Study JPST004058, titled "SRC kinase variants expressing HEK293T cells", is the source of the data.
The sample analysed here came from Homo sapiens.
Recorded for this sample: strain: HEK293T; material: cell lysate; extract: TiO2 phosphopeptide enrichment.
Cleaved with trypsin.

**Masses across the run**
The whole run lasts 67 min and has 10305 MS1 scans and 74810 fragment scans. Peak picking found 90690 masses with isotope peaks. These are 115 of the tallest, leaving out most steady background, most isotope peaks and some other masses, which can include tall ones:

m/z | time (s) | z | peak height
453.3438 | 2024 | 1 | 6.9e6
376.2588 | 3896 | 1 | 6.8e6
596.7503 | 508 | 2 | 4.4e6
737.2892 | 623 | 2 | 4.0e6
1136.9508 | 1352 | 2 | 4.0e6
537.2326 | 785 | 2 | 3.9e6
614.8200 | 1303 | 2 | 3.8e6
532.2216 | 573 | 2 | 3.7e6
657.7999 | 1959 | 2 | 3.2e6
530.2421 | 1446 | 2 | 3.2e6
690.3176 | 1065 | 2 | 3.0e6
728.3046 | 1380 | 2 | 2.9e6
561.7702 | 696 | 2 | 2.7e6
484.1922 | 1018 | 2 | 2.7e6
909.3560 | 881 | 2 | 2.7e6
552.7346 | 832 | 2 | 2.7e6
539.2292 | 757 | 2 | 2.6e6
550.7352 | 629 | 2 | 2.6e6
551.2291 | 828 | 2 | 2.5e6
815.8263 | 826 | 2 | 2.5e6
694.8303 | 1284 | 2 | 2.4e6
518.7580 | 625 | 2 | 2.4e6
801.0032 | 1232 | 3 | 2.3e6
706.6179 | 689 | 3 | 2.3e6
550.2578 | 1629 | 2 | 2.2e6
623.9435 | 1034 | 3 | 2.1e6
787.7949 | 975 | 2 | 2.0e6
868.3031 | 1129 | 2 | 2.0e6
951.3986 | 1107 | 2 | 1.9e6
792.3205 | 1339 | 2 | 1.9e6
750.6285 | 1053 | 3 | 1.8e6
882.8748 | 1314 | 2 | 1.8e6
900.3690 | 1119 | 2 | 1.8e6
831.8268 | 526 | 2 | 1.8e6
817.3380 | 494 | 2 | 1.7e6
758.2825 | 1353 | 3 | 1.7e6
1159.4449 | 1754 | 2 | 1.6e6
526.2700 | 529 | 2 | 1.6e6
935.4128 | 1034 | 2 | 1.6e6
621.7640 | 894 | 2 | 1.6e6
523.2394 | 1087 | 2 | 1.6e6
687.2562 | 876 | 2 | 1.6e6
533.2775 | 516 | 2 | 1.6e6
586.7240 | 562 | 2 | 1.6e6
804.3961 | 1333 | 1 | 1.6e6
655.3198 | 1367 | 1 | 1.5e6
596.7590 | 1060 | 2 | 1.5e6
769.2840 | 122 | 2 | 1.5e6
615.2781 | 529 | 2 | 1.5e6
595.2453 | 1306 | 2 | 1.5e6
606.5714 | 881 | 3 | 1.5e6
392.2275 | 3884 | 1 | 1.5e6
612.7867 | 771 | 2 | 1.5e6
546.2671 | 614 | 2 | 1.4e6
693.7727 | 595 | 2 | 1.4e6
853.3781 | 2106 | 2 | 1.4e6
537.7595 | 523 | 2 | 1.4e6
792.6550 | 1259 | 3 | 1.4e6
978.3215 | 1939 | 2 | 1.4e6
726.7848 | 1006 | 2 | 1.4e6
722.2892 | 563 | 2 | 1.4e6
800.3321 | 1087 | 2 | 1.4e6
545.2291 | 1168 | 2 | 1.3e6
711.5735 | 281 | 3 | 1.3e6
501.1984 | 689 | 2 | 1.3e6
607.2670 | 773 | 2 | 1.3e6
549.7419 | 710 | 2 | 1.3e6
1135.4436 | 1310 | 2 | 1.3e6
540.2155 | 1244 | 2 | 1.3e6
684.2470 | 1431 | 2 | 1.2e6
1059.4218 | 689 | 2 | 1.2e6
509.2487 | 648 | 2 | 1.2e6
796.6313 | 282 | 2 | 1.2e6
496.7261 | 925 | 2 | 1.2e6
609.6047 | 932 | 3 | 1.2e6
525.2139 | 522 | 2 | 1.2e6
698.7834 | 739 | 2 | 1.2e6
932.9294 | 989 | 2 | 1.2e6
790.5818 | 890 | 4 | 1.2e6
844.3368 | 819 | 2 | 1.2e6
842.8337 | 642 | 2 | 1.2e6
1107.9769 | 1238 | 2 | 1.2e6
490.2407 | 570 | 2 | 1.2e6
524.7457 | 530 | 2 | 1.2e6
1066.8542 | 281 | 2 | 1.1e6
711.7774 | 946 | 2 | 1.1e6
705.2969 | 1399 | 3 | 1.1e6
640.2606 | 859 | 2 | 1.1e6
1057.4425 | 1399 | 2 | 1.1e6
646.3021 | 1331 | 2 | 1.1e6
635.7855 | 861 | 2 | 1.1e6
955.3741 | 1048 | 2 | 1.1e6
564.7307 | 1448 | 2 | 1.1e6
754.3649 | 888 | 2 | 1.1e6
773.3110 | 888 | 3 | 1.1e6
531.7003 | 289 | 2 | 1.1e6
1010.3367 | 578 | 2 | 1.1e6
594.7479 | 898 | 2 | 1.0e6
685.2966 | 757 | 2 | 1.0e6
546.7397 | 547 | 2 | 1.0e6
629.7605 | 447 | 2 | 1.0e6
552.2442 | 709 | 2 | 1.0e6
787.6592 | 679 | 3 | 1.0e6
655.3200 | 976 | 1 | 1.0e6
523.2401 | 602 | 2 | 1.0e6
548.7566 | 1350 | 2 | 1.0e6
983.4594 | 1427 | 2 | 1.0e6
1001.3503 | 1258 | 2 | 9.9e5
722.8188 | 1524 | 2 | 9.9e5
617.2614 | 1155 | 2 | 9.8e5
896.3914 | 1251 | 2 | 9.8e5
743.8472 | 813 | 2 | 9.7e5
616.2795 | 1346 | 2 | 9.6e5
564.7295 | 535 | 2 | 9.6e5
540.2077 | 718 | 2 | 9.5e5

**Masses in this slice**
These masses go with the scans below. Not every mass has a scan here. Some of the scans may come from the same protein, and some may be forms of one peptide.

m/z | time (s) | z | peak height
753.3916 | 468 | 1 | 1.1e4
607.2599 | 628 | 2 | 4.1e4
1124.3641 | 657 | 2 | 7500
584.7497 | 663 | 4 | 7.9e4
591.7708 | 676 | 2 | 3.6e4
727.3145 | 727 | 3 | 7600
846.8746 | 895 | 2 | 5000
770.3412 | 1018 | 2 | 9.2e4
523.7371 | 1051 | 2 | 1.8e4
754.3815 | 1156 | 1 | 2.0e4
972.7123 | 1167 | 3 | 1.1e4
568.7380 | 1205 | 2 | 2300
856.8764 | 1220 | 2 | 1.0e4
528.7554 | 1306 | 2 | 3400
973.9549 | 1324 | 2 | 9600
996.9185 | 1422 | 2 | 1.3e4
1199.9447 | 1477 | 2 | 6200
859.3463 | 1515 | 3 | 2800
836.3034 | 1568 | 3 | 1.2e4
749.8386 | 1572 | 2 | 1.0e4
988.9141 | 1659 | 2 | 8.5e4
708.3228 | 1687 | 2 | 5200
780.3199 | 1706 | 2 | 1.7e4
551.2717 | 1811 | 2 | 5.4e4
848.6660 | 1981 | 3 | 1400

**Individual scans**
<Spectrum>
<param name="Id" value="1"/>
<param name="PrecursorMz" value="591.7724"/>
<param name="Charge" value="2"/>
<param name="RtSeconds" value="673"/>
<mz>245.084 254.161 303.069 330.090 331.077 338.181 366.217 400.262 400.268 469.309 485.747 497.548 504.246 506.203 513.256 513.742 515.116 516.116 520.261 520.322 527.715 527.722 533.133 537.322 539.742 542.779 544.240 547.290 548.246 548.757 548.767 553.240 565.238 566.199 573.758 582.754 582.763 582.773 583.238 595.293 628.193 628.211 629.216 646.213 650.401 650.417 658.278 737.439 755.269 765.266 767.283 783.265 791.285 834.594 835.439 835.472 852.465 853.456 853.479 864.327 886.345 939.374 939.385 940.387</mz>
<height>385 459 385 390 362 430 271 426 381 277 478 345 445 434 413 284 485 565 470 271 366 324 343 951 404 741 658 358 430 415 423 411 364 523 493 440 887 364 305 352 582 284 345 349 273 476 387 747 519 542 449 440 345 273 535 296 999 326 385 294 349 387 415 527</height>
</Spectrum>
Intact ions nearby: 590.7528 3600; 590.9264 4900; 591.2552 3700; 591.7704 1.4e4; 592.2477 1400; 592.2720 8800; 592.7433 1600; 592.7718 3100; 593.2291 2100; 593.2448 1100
Fragment matches: y3+ 400.268, y4+ 537.322, y5+ 650.417, y6+ 737.439, y7+ 852.465, y8++ 548.246, b4+ 533.133, b5+ 646.213, b6+ 783.265, b7+ 939.374, y7-NH3+ 835.439, y8-NH3++ 539.742, b4-H2O+ 515.116, b5-H2O+ 628.193, b6-H2O+ 765.266, a2+ 303.069, precursor-H3PO4++ 542.779, precursor-H2O++ 582.763, internal-SLH 338.181
Sequence: SY[Phospho]DSLHRPK
Chance of being right: 0.98
Source protein: Protein enabled homolog (ENAH, Q8N8S7)

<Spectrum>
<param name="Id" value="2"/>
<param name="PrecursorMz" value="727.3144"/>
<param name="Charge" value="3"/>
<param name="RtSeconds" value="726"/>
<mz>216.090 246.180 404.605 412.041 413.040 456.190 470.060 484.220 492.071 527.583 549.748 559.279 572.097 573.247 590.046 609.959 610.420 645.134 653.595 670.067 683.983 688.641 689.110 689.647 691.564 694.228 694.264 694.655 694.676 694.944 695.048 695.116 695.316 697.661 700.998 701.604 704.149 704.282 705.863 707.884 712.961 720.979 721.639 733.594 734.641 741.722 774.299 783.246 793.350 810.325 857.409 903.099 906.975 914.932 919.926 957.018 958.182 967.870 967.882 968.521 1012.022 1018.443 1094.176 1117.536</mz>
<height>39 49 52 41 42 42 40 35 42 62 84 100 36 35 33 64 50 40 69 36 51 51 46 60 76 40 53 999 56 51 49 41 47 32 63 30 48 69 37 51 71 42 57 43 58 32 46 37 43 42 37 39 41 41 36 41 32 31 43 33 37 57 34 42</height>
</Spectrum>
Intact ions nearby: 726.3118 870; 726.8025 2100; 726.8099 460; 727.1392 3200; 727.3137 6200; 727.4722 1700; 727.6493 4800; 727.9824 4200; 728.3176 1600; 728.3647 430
Fragment matches: y2+ 246.180, y11+ 1117.536, y11++ 559.279, y13++ 705.863, y16++ 857.409, y17+++ 609.959, b18++ 967.882, b5-H3PO4+ 456.190, precursor-H3PO4+++ 694.655, precursor-NH3+++ 721.639
Sequence: GS[Phospho]QNSSEHRPPASSTSEDVK
Chance of being right: 0.50
Other possibilities: GSQNS[Phospho]SEHRPPASSTSEDVK - 0.25; GSQNSS[Phospho]EHRPPASSTSEDVK - 0.10
Source protein: Zinc finger protein 609 (ZNF609, O15014)

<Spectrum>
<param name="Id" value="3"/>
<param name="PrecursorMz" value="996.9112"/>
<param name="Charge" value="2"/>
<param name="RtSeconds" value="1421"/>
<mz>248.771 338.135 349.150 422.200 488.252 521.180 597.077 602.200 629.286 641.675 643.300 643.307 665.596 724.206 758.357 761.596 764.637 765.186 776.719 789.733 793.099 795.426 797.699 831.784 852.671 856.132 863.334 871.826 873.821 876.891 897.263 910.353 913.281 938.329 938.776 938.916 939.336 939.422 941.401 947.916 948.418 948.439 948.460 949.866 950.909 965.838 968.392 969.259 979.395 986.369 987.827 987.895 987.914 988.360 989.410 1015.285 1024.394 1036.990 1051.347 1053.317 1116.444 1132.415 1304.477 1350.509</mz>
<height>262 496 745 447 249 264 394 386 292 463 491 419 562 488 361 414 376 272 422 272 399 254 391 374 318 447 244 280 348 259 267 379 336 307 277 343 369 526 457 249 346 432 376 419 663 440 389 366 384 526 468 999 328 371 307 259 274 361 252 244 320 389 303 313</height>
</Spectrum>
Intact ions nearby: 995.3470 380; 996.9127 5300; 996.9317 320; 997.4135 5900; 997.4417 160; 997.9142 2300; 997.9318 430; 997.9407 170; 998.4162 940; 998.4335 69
Fragment matches: y11+ 1350.509, b6+ 643.307, y9-NH3+ 1132.415, precursor-H3PO4++ 947.916, precursor-H2O++ 987.895, precursor-H3PO4++ isotope 948.418
Sequence: NATDLQNSSM[Oxidation]SEEELT[Phospho]K
Chance of being right: 0.45
Other possibilities: Y[Phospho]SYGTSSSSKRTEGSC[Carbamidomethyl]R - 0.15
Source protein: Peroxisomal biogenesis factor 19 (PEX19, P40855), if the peptide is right

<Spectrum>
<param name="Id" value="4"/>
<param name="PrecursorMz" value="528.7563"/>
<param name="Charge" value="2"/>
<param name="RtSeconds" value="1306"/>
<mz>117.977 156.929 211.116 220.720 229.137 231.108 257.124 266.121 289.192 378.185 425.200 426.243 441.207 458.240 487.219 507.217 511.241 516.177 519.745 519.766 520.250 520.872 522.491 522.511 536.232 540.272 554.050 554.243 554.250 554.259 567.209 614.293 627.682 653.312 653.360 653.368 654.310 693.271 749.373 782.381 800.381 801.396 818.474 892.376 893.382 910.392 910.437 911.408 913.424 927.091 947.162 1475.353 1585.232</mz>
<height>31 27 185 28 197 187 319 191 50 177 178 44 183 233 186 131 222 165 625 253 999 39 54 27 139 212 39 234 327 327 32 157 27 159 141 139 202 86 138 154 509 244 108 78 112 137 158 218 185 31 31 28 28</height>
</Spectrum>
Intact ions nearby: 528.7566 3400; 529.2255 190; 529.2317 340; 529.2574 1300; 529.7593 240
Fragment matches: y3+ 425.200, y4+ 554.243, y5+ 653.312, y6+ 800.381, b2+ 257.124, b7+ 910.392, y4-H2O+ 536.232, y7-H2O+ 910.437, y7-NH3+ 911.408, b5-H2O+ 614.293, b7-H2O+ 892.376, precursor-H2O++ 519.745
Sequence: QQFVEYDK
Chance of being right: 0.99
Source protein: Reticulocalbin-2 (RCN2, Q14257)

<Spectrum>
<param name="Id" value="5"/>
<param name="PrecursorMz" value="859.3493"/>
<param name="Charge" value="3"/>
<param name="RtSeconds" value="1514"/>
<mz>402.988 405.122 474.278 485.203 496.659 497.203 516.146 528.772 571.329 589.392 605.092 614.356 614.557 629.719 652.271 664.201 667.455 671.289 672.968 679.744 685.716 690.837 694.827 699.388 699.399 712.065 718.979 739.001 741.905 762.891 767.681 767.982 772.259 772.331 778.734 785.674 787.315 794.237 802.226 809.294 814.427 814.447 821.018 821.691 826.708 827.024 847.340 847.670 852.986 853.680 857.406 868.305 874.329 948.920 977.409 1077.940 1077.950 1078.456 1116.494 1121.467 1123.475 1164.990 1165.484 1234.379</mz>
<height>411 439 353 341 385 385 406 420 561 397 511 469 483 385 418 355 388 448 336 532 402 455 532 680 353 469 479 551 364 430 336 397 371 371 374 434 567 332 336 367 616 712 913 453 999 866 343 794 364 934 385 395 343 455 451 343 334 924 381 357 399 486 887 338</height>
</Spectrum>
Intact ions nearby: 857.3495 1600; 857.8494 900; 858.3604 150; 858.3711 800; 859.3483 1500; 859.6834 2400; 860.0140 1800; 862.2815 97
Fragment matches: y5+ 474.278, y6+ 571.329, y8+ 699.388, y9+ 814.427, y11++ 528.772, y20++ 977.409, y23++ 1077.950, y24++ 1121.467, y25++ 1164.990, precursor-NH3+++ 853.680, y25++ isotope 1165.484
Sequence: C[Carbamidomethyl]SSSSGGGSS[Phospho]GDEDGLELDGAPGGGKR
Chance of being right: 0.45
Other possibilities: C[Carbamidomethyl]SSSSGGGS[Phospho]SGDEDGLELDGAPGGGKR - 0.35; C[Carbamidomethyl]SSSS[Phospho]GGGSSGDEDGLELDGAPGGGKR - 0.05
Source protein: Protein RCC2 (RCC2, Q9P258)

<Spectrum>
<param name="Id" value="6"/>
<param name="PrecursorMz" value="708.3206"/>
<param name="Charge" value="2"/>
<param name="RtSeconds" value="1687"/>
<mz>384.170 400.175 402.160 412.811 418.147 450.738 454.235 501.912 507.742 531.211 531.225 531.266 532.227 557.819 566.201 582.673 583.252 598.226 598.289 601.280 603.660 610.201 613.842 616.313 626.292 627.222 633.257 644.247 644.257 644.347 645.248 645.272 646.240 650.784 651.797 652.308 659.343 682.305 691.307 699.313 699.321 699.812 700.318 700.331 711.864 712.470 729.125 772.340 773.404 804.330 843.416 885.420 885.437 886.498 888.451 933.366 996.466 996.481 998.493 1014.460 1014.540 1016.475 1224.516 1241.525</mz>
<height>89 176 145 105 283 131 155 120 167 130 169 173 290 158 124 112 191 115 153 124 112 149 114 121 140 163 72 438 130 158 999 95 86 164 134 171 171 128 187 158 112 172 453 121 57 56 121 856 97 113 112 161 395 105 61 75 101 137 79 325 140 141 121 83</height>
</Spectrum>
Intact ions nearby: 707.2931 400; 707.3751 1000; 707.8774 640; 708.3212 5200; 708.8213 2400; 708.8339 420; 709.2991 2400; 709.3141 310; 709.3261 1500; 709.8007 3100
Fragment matches: y2+ 418.147, y4+ 644.247, y5+ 772.340, y6+ 885.420, y7+ 1014.460, y7++ 507.742, b4+ 531.225, b8+ 998.493, b9+ 1241.525, y4-NH3+ 627.222, y7-H2O+ 996.466, b3-H2O+ 384.170, b5-H2O+ 626.292, b9-NH3+ 1224.516, precursor-H3PO4++ 659.343, precursor-H2O++ 699.313, precursor-NH3++ 699.812, internal-KPEY[Phospho] 598.226
Sequence: NTWELKPEY[Phospho]R
Chance of being right: 0.99
Source protein: General transcription factor IIF subunit 2 (GTF2F2, P13984)

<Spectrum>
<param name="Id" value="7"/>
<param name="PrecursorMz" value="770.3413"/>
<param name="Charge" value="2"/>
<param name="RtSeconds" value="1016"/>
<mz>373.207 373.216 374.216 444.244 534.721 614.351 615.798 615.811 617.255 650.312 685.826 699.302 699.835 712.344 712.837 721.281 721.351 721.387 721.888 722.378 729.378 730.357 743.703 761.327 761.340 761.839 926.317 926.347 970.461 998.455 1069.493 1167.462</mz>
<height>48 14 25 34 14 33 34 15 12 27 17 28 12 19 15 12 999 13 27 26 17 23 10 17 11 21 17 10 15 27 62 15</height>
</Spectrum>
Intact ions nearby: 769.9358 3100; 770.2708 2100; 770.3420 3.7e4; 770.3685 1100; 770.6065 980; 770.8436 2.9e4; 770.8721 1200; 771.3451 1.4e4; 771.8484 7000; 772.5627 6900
Fragment matches: y3+ 373.207, y4+ 444.244, y6+ 614.351, y7+ 729.378, y11++ 615.798, y12++ 699.302, b8+ 926.317, b11+ 1167.462, y7-NH3+ 712.344, y12-H3PO4++ 650.312, y13-H3PO4++ 685.826, b10-H3PO4+ 998.455, b11-H3PO4+ 1069.493, precursor-H3PO4++ 721.351, precursor-H2O++ 761.327, precursor-NH3++ 761.839
Sequence: AAS[Phospho]DTERDGLAPEK
Chance of being right: 0.95
Source protein: Arginine/serine-rich coiled-coil protein 2 (RSRC2, Q7L4I2)

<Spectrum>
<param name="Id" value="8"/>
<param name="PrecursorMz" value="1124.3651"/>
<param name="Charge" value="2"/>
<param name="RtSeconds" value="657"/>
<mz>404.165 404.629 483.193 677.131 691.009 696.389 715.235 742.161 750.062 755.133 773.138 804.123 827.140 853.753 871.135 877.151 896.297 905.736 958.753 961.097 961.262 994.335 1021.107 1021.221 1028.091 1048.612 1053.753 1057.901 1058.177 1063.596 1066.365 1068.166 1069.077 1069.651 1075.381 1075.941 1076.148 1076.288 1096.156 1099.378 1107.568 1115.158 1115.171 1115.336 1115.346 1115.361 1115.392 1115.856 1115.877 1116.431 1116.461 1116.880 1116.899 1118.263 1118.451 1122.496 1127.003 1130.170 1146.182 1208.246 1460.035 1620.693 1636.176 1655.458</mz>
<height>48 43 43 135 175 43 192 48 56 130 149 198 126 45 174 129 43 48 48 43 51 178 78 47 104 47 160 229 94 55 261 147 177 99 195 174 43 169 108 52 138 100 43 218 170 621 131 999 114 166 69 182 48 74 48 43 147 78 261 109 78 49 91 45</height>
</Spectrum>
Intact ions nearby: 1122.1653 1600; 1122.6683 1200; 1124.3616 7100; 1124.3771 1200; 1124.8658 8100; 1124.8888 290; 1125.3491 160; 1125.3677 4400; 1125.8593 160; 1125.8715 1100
Fragment matches: none
Sequence: no confident match

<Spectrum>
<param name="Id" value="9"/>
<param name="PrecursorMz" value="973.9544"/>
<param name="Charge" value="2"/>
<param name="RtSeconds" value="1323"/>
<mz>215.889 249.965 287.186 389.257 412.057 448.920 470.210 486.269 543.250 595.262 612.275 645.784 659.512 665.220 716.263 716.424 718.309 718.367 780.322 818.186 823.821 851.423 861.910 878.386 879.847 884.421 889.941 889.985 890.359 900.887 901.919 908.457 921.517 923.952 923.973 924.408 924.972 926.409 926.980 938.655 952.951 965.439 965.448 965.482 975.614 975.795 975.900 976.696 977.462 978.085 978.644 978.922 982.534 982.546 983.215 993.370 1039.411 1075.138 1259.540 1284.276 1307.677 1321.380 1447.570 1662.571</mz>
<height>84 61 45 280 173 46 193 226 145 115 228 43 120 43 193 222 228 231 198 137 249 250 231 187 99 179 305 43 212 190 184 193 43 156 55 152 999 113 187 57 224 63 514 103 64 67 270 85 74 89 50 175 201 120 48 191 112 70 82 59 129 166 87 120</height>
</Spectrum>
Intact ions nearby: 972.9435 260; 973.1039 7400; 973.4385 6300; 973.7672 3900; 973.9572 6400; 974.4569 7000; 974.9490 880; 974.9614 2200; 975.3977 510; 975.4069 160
Fragment matches: y7+ 716.424, y9+ 982.534, b6+ 543.250, b16++ 780.322, b18++ 900.887, y9-NH3+ 965.482, b7-H3PO4+ 612.275, precursor-H3PO4++ 924.972, precursor-NH3++ 965.439
Sequence: AAQGSQS[Phospho]PTGHEGGTIQLK
Chance of being right: 0.80
Other possibilities: AAQGSQSPT[Phospho]GHEGGTIQLK - 0.10
Source protein: Trophinin (TRO, Q12816)

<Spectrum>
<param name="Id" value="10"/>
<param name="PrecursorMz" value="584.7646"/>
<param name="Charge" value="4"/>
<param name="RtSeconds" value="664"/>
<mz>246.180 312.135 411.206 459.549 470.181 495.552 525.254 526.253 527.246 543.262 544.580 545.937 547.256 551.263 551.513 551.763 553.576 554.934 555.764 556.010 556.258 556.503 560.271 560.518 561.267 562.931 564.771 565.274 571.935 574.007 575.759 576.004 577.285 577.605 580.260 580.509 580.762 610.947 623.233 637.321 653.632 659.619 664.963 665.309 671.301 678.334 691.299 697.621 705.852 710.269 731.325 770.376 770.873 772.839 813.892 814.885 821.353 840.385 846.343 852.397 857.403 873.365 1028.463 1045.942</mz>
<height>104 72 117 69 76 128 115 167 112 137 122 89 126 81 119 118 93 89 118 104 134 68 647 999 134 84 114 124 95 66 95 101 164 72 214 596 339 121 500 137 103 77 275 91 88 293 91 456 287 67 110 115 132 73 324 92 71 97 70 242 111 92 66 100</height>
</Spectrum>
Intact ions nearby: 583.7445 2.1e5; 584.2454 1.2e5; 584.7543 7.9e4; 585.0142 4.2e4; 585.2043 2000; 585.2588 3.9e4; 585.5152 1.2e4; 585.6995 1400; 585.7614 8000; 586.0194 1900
Fragment matches: y2+ 246.180, y5+ 577.285, y6+ 678.334, y8+ 852.397, y12++ 637.321, y13++ 705.852, y14++ 770.376, y15++ 813.892, y16++ 857.403, y16+++ 571.935, b5+ 623.233, b6+ 710.269, b13+++ 495.552, b15+++ 553.576, b19++ 1045.942, b19+++ 697.621, b4-H3PO4+ 411.206, b5-H3PO4+ 525.254, b10-H3PO4++ 561.267, b15-NH3++ 821.353, precursor-H3PO4++++ 560.271, precursor-H2O++++ 580.260, precursor-NH3++++ 580.509, precursor-H3PO4++++ isotope 560.518, precursor-NH3++++ isotope 580.762, y14++ isotope 770.873
Sequence: RGS[Phospho]QNSSEHRPPASSTSEDVK
Chance of being right: 0.95
Source protein: Zinc finger protein 609 (ZNF609, O15014)

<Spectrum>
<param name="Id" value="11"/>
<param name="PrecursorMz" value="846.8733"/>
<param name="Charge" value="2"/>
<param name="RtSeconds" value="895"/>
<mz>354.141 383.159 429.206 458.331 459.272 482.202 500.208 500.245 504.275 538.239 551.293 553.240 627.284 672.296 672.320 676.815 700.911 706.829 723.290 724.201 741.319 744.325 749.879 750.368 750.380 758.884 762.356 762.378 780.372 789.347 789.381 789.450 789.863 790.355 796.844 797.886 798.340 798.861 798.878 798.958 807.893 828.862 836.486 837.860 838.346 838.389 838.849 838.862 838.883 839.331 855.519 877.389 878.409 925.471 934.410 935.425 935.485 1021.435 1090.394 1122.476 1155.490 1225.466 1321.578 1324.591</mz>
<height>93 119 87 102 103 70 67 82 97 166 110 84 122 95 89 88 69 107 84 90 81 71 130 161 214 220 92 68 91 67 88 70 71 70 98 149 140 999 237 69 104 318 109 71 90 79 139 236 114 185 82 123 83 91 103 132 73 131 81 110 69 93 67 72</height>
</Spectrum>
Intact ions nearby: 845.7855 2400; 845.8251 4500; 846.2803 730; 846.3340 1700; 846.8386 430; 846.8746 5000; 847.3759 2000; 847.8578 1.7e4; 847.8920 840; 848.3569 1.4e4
Fragment matches: y4+ 538.239, y7+ 877.389, y8+ 934.410, y9+ 1021.435, y10+ 1122.476, y12+ 1321.578, b4+ 500.208, b6+ 672.296, b11+ 1155.490, b3-H2O+ 354.141, b4-H2O+ 482.202, b5-H2O+ 553.240, b7-H2O+ 741.319, b8-H2O+ 798.340, precursor-H3PO4++ 797.886, precursor-H2O++ 837.860, precursor-NH3++ 838.346, internal-QQAT 429.206, precursor-NH3++ isotope 838.849
Sequence: ENQQATSGPNQPS[Phospho]VR
Chance of being right: 0.99
Source protein: Y-box-binding protein 3 (YBX3, P16989)

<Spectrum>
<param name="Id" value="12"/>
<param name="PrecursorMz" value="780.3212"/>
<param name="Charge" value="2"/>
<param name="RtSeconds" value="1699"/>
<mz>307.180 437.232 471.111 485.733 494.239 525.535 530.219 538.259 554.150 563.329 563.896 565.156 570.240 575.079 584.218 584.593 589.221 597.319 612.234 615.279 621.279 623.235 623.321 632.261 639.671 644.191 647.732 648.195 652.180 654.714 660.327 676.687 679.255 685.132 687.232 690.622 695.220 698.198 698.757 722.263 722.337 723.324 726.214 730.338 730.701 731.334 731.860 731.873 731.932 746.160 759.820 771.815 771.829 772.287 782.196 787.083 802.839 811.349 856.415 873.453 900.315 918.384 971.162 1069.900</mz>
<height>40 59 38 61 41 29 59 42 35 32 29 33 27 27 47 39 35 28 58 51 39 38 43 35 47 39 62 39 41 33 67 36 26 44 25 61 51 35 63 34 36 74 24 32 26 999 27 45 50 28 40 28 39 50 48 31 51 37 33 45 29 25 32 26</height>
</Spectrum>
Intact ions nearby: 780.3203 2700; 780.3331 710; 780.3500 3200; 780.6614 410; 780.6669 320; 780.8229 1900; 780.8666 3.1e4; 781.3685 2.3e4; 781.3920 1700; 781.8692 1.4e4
Fragment matches: y5+ 660.327, y7+ 873.453, y7++ 437.232, y9++ 538.259, b8+ 900.315, y7-NH3+ 856.415, y8-H2O++ 485.733, b5-H2O+ 554.150, b6-H3PO4+ 589.221, precursor-H3PO4++ 731.334, precursor-NH3++ 771.815
Sequence: T[Phospho]DSTSDGRPAWMR
Chance of being right: 0.50
Other possibilities: TDS[Phospho]TSDGRPAWMR - 0.30; TDST[Phospho]SDGRPAWMR - 0.10
Source protein: Cytoplasmic dynein 1 heavy chain 1 (DYNC1H1, Q14204)

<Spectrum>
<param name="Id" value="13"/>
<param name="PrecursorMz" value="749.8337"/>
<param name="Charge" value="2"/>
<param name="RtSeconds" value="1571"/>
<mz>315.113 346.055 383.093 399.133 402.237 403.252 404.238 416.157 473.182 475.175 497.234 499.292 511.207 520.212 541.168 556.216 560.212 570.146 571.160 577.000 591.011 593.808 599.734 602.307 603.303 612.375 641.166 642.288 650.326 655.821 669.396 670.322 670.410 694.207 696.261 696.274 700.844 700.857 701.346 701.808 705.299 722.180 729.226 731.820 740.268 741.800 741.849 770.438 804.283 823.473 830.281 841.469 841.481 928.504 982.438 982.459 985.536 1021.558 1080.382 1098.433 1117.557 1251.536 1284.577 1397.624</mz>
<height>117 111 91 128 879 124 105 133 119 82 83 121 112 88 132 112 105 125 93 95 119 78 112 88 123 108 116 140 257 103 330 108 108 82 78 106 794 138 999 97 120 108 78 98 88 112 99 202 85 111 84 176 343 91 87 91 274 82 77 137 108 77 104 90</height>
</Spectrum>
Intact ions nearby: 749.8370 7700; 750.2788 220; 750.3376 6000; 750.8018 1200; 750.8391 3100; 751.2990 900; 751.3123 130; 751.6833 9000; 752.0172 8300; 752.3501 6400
Fragment matches: y4+ 402.237, y6+ 612.375, y7+ 669.396, y8+ 770.438, y9+ 841.481, y10+ 928.504, y11+ 985.536, y13++ 642.288, y14+ 1397.624, b3+ 383.093, b5+ 571.160, b7+ 729.226, b8+ 830.281, y9-H2O+ 823.473, y14-H3PO4++ 650.326, b4-H3PO4+ 416.157, b5-H3PO4+ 473.182, b6-H3PO4+ 560.212, b6-NH3+ 641.166, precursor-H3PO4++ 700.844, precursor-H3PO4++ isotope 701.346
Sequence: TNS[Phospho]MGSATGPLPGTK
Chance of being right: 0.90
Other possibilities: T[Phospho]NSMGSATGPLPGTK - 0.10
Source protein: Zinc finger protein 609 (ZNF609, O15014)

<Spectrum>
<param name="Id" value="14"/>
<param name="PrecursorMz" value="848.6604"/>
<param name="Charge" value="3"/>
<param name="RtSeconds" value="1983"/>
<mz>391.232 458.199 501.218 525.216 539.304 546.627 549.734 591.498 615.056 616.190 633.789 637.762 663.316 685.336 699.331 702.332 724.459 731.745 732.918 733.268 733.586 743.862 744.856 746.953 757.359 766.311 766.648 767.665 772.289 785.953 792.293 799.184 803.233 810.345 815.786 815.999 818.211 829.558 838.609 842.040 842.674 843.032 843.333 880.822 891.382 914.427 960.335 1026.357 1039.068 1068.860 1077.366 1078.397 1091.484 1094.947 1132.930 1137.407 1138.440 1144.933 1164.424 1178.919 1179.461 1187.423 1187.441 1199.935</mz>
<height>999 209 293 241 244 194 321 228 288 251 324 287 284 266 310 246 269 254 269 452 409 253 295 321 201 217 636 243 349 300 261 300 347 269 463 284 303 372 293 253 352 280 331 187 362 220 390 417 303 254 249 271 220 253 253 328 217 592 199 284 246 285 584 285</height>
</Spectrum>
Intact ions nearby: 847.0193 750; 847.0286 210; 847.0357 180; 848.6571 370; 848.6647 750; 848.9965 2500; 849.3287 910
Fragment matches: y3+ 391.232, y20++ 1187.441, b19++ 1077.366, y19-H3PO4++ 1094.947, y20-H3PO4++ 1138.440, y20-NH3++ 1178.919, b19-NH3++ 1068.860, precursor-H3PO4+++ 815.999
Sequence: AVSGYQSHDDSSDNSEC[Carbamidomethyl]S[Phospho]FPFK
Chance of being right: 0.20
Other possibilities: AVSGYQSHDDSSDNS[Phospho]EC[Carbamidomethyl]SFPFK - 0.15; AVSGY[Phospho]QSHDDSSDNSEC[Carbamidomethyl]SFPFK - 0.10; AVSGYQSHDDS[Phospho]SDNSEC[Carbamidomethyl]SFPFK - 0.05
Source protein: Zinc finger MYM-type protein 2 (ZMYM2, Q9UBW7), if the peptide is right

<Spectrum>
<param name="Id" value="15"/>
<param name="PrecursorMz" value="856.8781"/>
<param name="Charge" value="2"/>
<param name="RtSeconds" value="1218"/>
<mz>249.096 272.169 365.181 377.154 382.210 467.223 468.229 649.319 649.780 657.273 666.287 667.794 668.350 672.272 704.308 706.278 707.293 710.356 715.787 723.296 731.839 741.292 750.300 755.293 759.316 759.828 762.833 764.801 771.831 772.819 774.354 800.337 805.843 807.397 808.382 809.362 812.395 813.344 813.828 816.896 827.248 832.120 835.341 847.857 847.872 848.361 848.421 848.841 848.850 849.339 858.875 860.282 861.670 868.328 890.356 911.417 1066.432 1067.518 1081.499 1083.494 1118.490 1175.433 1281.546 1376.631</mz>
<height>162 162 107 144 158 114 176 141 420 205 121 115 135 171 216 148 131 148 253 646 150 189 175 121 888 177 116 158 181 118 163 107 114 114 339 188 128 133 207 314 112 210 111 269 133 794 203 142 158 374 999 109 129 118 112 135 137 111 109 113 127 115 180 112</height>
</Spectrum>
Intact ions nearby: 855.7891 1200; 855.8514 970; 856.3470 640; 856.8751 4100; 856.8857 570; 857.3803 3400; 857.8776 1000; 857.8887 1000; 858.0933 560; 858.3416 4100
Fragment matches: y3+ 467.223, y7+ 1066.432, y9++ 666.287, y10++ 723.296, b4+ 382.210, b7+ 890.356, y9-H2O++ 657.273, y11-NH3++ 750.300, b4-NH3+ 365.181, precursor-H2O++ 847.872, precursor-NH3++ 848.361
Sequence: PVANHQY[Phospho]NIEYER
Chance of being right: 0.50
Source protein: General transcription factor IIF subunit 2 (GTF2F2, P13984), if the peptide is right

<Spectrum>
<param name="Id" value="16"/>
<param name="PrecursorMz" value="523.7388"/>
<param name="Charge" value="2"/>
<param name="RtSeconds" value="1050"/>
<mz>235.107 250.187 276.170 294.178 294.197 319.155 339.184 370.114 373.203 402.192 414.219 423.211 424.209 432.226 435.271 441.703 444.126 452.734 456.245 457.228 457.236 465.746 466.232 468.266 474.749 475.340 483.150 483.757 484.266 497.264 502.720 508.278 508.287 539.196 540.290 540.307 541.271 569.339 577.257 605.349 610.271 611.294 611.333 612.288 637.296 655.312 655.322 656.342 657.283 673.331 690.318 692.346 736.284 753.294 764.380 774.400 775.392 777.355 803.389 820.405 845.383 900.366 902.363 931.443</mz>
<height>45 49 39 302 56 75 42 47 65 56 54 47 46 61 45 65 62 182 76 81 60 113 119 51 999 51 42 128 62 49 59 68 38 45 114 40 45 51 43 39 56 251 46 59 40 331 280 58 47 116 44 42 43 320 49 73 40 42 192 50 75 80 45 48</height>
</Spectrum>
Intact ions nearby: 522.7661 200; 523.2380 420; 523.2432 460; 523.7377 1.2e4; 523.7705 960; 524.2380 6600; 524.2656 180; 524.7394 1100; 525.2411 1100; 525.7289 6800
Fragment matches: y2+ 294.178, y4+ 508.278, b4+ 539.196, b6+ 753.294, b7+ 900.366, y2-H2O+ 276.170, b5-H3PO4+ 540.290, b6-H3PO4+ 655.312, precursor-H3PO4++ 474.749, internal-TS[Phospho]VD 483.150
Sequence: NRTS[Phospho]VDFK
Chance of being right: 0.60
Other possibilities: NRT[Phospho]SVDFK - 0.35
Source protein: Cytosolic purine 5'-nucleotidase (NT5C2, P49902)

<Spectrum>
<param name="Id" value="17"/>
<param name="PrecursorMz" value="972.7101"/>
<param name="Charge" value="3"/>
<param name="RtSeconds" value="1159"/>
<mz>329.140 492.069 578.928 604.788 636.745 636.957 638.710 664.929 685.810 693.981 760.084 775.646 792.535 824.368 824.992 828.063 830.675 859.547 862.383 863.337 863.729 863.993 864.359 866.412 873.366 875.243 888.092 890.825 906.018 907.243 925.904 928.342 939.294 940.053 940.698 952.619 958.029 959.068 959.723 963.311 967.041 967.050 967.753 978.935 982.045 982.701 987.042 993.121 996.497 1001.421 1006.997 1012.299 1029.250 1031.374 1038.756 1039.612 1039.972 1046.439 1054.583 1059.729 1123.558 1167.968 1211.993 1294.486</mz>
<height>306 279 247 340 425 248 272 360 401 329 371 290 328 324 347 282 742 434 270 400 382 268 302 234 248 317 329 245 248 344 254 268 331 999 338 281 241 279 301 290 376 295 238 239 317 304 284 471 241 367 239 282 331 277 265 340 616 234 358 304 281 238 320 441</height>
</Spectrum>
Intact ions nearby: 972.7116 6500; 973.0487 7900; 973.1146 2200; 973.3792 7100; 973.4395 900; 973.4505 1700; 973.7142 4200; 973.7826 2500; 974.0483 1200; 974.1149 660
Fragment matches: none
Sequence: not identified

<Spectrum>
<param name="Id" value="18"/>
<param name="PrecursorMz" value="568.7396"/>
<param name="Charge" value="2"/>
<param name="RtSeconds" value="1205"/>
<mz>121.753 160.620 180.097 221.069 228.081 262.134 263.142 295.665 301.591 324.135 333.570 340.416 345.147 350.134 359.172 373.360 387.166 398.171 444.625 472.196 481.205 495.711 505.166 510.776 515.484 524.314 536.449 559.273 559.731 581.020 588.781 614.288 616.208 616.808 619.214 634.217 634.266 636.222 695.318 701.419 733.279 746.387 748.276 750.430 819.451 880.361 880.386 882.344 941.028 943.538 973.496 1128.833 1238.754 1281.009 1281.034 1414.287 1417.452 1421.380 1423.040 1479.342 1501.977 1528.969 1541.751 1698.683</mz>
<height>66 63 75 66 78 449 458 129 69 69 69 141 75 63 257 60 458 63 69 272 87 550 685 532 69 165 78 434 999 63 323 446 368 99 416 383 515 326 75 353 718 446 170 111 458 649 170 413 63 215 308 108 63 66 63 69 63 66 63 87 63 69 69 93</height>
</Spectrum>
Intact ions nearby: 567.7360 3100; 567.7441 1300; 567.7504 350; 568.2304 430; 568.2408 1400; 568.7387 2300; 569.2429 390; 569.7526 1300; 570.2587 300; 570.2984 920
Against scan 4, the neutral mass is about 79.97 Da heavier. Shifted by that mass: scan 4's y3+ to 505.166, y4+ to 634.217, y5+ to 733.279, y6+ to 880.361.
Fragment matches: y3+ 505.166, y4+ 634.217, y5+ 733.279, y6+ 880.361, y4-H2O+ 616.208, y7-H2O++ 495.711, b3-NH3+ 387.166, b5-H2O+ 614.288, precursor-H2O++ 559.731, internal-FVEY[Phospho] 619.214
Sequence: QQFVEY[Phospho]DK
Chance of being right: 0.98
Source protein: Reticulocalbin-2 (RCN2, Q14257)

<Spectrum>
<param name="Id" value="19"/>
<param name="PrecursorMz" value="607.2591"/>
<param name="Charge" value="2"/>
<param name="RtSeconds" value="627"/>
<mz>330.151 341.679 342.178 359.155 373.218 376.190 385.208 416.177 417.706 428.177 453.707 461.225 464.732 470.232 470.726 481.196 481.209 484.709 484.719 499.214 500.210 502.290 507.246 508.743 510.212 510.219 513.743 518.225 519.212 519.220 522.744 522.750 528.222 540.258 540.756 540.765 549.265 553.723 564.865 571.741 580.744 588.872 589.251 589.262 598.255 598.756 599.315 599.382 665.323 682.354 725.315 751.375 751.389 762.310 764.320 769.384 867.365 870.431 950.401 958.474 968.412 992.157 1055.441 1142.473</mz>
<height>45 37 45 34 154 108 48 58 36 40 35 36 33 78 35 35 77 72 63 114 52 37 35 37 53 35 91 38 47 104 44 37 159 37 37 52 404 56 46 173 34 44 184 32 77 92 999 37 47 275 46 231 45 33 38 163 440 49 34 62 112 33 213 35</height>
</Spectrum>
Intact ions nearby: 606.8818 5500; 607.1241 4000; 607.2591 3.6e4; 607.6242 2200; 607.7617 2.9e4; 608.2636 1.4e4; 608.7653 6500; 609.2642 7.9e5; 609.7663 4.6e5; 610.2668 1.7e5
Fragment matches: y3+ 373.218, y5+ 599.315, y7+ 867.365, y8+ 968.412, y8++ 484.709, y9+ 1055.441, y9++ 528.222, y10+ 1142.473, y10++ 571.741, y6-H3PO4+ 682.354, y6-H3PO4++ 341.679, y7-H3PO4+ 769.384, y8-H3PO4+ 870.431, y8-H2O+ 950.401, y9-H2O++ 519.220, y10-H3PO4++ 522.750, b5-H2O+ 416.177, precursor-H2O++ 598.255, precursor-H2O++ isotope 598.756
Sequence: ASSTST[Phospho]PEPTR
Chance of being right: 0.99
Source protein: Protein enabled homolog (ENAH, Q8N8S7)

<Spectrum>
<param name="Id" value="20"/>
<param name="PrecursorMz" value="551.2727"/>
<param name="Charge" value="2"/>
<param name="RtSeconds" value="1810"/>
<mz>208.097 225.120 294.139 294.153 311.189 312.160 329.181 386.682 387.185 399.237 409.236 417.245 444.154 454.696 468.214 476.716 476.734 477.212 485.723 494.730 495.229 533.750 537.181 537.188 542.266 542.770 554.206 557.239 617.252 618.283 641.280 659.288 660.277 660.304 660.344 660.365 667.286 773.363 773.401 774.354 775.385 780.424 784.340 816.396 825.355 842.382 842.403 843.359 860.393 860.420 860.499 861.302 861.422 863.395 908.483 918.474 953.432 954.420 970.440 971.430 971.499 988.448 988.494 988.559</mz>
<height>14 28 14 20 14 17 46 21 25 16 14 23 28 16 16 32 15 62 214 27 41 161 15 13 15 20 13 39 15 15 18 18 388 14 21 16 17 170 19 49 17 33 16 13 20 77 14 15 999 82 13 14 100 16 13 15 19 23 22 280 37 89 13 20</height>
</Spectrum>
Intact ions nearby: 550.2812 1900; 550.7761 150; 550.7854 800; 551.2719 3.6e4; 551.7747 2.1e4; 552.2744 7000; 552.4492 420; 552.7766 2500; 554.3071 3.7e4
Fragment matches: y3+ 417.245, y4+ 660.277, y5+ 773.363, y5++ 387.185, y6+ 860.393, y7+ 988.448, y7++ 494.730, b3+ 329.181, y3-H2O+ 399.237, y6-H2O+ 842.382, y6-NH3+ 843.359, y7-H2O+ 970.440, y7-NH3+ 971.430, y7-H2O++ 485.723, b2-NH3+ 225.120, b3-NH3+ 312.160, b5-H2O+ 667.286, precursor-H2O++ 542.266, internal-SIY[Phospho] 444.154, internal-SIY[Phospho]L 557.239
Sequence: IQSIY[Phospho]LER
Chance of being right: 0.99
Source protein: U3 small nucleolar RNA-associated protein 18 homolog (UTP18, Q9Y5J1)

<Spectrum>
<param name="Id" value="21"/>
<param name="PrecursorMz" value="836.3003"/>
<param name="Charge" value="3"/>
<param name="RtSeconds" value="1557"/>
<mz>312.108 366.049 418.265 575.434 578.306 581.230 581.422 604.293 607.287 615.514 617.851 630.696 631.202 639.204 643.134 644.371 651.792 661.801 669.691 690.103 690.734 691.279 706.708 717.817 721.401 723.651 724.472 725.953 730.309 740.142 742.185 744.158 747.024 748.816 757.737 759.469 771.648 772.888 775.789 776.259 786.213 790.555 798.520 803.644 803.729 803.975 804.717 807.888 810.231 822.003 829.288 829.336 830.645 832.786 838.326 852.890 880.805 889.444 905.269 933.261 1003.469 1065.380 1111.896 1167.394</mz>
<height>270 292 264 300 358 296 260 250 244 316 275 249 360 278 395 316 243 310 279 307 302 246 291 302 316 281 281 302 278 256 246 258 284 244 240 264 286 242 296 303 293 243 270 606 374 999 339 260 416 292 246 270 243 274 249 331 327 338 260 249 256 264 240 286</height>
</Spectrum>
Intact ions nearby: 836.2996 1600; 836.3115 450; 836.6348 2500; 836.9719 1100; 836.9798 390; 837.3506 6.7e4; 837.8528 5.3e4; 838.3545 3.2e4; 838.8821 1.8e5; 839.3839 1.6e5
Fragment matches: y5+ 644.371, y8+ 1003.469, b12++ 810.231, y12-H3PO4++ 730.309, y18-NH3++ 1167.394, b7-NH3+ 933.261, b10-H3PO4++ 639.204, precursor-H3PO4+++ 803.644, precursor-H3PO4+++ isotope 803.975
Sequence: RKTS[Phospho]S[Phospho]DDES[Phospho]EEDEDDLLQR
Chance of being right: 0.30
Other possibilities: RKT[Phospho]SS[Phospho]DDES[Phospho]EEDEDDLLQR - 0.10; RKT[Phospho]S[Phospho]SDDES[Phospho]EEDEDDLLQR - 0.10; RKT[Phospho]S[Phospho]S[Phospho]DDESEEDEDDLLQR - 0.05
Source protein: U3 small nucleolar RNA-associated protein 18 homolog (UTP18, Q9Y5J1), if the peptide is right

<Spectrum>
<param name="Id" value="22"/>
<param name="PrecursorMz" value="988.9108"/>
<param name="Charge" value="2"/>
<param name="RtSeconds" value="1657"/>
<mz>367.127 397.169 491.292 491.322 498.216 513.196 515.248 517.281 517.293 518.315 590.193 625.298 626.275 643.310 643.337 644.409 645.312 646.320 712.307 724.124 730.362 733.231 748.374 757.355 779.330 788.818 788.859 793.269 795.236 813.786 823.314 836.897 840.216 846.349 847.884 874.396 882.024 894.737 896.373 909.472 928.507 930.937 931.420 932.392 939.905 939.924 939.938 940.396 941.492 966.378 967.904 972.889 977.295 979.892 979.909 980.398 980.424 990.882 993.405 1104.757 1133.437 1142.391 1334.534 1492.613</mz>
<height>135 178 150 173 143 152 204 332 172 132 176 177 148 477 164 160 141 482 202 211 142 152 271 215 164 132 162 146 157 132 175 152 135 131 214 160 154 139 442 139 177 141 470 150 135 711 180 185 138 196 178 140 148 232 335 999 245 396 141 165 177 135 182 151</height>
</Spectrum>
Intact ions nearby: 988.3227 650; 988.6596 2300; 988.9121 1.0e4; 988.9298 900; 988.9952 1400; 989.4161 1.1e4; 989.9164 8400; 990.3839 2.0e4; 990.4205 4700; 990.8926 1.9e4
Fragment matches: y6+ 748.374, y9+ 1133.437, y11+ 1334.534, y15++ 896.373, b5+ 515.248, b6+ 643.310, b7+ 757.355, b9+ 931.420, y6-H2O+ 730.362, y13-H2O++ 779.330, b5-NH3+ 498.216, b6-H2O+ 625.298, b6-NH3+ 626.275, precursor-H3PO4++ 939.924, precursor-H2O++ 979.909, precursor-NH3++ 980.398
Sequence: NATDLQNSSMS[Phospho]EEELTK
Chance of being right: 0.65
Other possibilities: NATDLQNSS[Phospho]MSEEELTK - 0.20
Source protein: Peroxisomal biogenesis factor 19 (PEX19, P40855)

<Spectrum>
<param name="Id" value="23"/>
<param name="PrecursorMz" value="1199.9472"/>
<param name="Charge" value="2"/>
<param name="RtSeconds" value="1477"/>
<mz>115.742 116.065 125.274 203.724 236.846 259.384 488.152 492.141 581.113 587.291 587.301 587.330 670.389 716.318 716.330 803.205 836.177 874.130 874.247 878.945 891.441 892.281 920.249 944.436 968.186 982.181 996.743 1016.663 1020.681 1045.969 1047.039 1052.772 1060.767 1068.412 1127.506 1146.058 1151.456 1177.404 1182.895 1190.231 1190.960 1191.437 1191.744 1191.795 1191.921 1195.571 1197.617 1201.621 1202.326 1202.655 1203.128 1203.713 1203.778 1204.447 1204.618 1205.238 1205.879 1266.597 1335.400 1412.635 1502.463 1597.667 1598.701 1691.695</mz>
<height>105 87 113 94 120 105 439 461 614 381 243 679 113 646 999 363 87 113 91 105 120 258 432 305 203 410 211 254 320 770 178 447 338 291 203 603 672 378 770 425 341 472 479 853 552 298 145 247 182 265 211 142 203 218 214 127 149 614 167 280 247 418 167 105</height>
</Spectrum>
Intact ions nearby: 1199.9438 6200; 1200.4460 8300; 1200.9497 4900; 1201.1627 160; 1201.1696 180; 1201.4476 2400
Fragment matches: y5+ 587.301, y6+ 716.330, y10+ 1204.447, b4+ 492.141, b13-H2O+ 1177.404, b16-H2O+ 1502.463, precursor-H2O++ 1190.960, precursor-NH3++ 1191.437
Sequence: EDSC[Carbamidomethyl]SGSDAGSAAGS[Phospho]TYEPSPMR
Chance of being right: 0.20
Other possibilities: EDSC[Carbamidomethyl]SGSDAGSAAGSTY[Phospho]EPSPMR - 0.10; EDSC[Carbamidomethyl]SGSDAGS[Phospho]AAGSTYEPSPMR - 0.10; EDSC[Carbamidomethyl]SGSDAGSAAGST[Phospho]YEPSPMR - 0.10
Source protein: HEAT repeat-containing protein 6 (HEATR6, Q6AI08), if the peptide is right

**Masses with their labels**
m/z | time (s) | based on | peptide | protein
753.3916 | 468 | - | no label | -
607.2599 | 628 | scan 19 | ASSTST[Phospho]PEPTR | ENAH
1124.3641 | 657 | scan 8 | no label | -
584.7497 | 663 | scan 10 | RGS[Phospho]QNSSEHRPPASSTSEDVK | ZNF609
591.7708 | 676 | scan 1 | SY[Phospho]DSLHRPK | ENAH
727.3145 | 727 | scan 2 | GS[Phospho]QNSSEHRPPASSTSEDVK (site uncertain) | ZNF609
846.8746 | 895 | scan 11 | ENQQATSGPNQPS[Phospho]VR | YBX3
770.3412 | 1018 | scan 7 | AAS[Phospho]DTERDGLAPEK | RSRC2
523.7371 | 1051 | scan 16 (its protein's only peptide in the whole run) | NRTS[Phospho]VDFK (site uncertain) | NT5C2 (rests on one peptide)
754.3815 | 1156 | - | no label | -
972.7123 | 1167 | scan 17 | no label | -
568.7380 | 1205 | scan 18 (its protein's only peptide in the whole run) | QQFVEY[Phospho]DK | RCN2 (rests on one peptide)
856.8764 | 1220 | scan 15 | PVANHQY[Phospho]NIEYER (only a guess) | GTF2F2, if the peptide is right
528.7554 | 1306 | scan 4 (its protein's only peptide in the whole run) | QQFVEYDK | RCN2 (rests on one peptide)
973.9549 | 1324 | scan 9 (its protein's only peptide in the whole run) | AAQGSQS[Phospho]PTGHEGGTIQLK (site uncertain) | TRO (rests on one peptide)
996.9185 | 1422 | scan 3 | NATDLQNSSM[Oxidation]SEEELT[Phospho]K (only a guess) | PEX19, if the peptide is right
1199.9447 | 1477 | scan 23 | EDSC[Carbamidomethyl]SGSDAGSAAGS[Phospho]TYEPSPMR (only a guess) | HEATR6, if the peptide is right
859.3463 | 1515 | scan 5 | C[Carbamidomethyl]SSSSGGGSS[Phospho]GDEDGLELDGAPGGGKR (site uncertain) | RCC2
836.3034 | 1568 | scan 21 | RKTS[Phospho]S[Phospho]DDES[Phospho]EEDEDDLLQR (only a guess) | UTP18, if the peptide is right
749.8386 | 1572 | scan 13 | TNS[Phospho]MGSATGPLPGTK (site uncertain) | ZNF609
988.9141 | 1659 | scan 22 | NATDLQNSSMS[Phospho]EEELTK (site uncertain) | PEX19
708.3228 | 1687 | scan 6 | NTWELKPEY[Phospho]R | GTF2F2
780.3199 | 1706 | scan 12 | T[Phospho]DSTSDGRPAWMR (site uncertain) | DYNC1H1
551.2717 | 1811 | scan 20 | IQSIY[Phospho]LER | UTP18
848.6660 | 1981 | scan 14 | AVSGYQSHDDSSDNSEC[Carbamidomethyl]S[Phospho]FPFK (only a guess) | ZMYM2, if the peptide is right

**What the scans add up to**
- Scans 1 and 19: 2 peptides of Protein enabled homolog (ENAH, Q8N8S7). These scans cover residues 484-494 and 528-536 of its 591 residues.
- Scans 2, 10 and 13: 3 peptides of Zinc finger protein 609 (ZNF609, O15014). These scans cover residues 411-431 and 465-479 of its 1411 residues.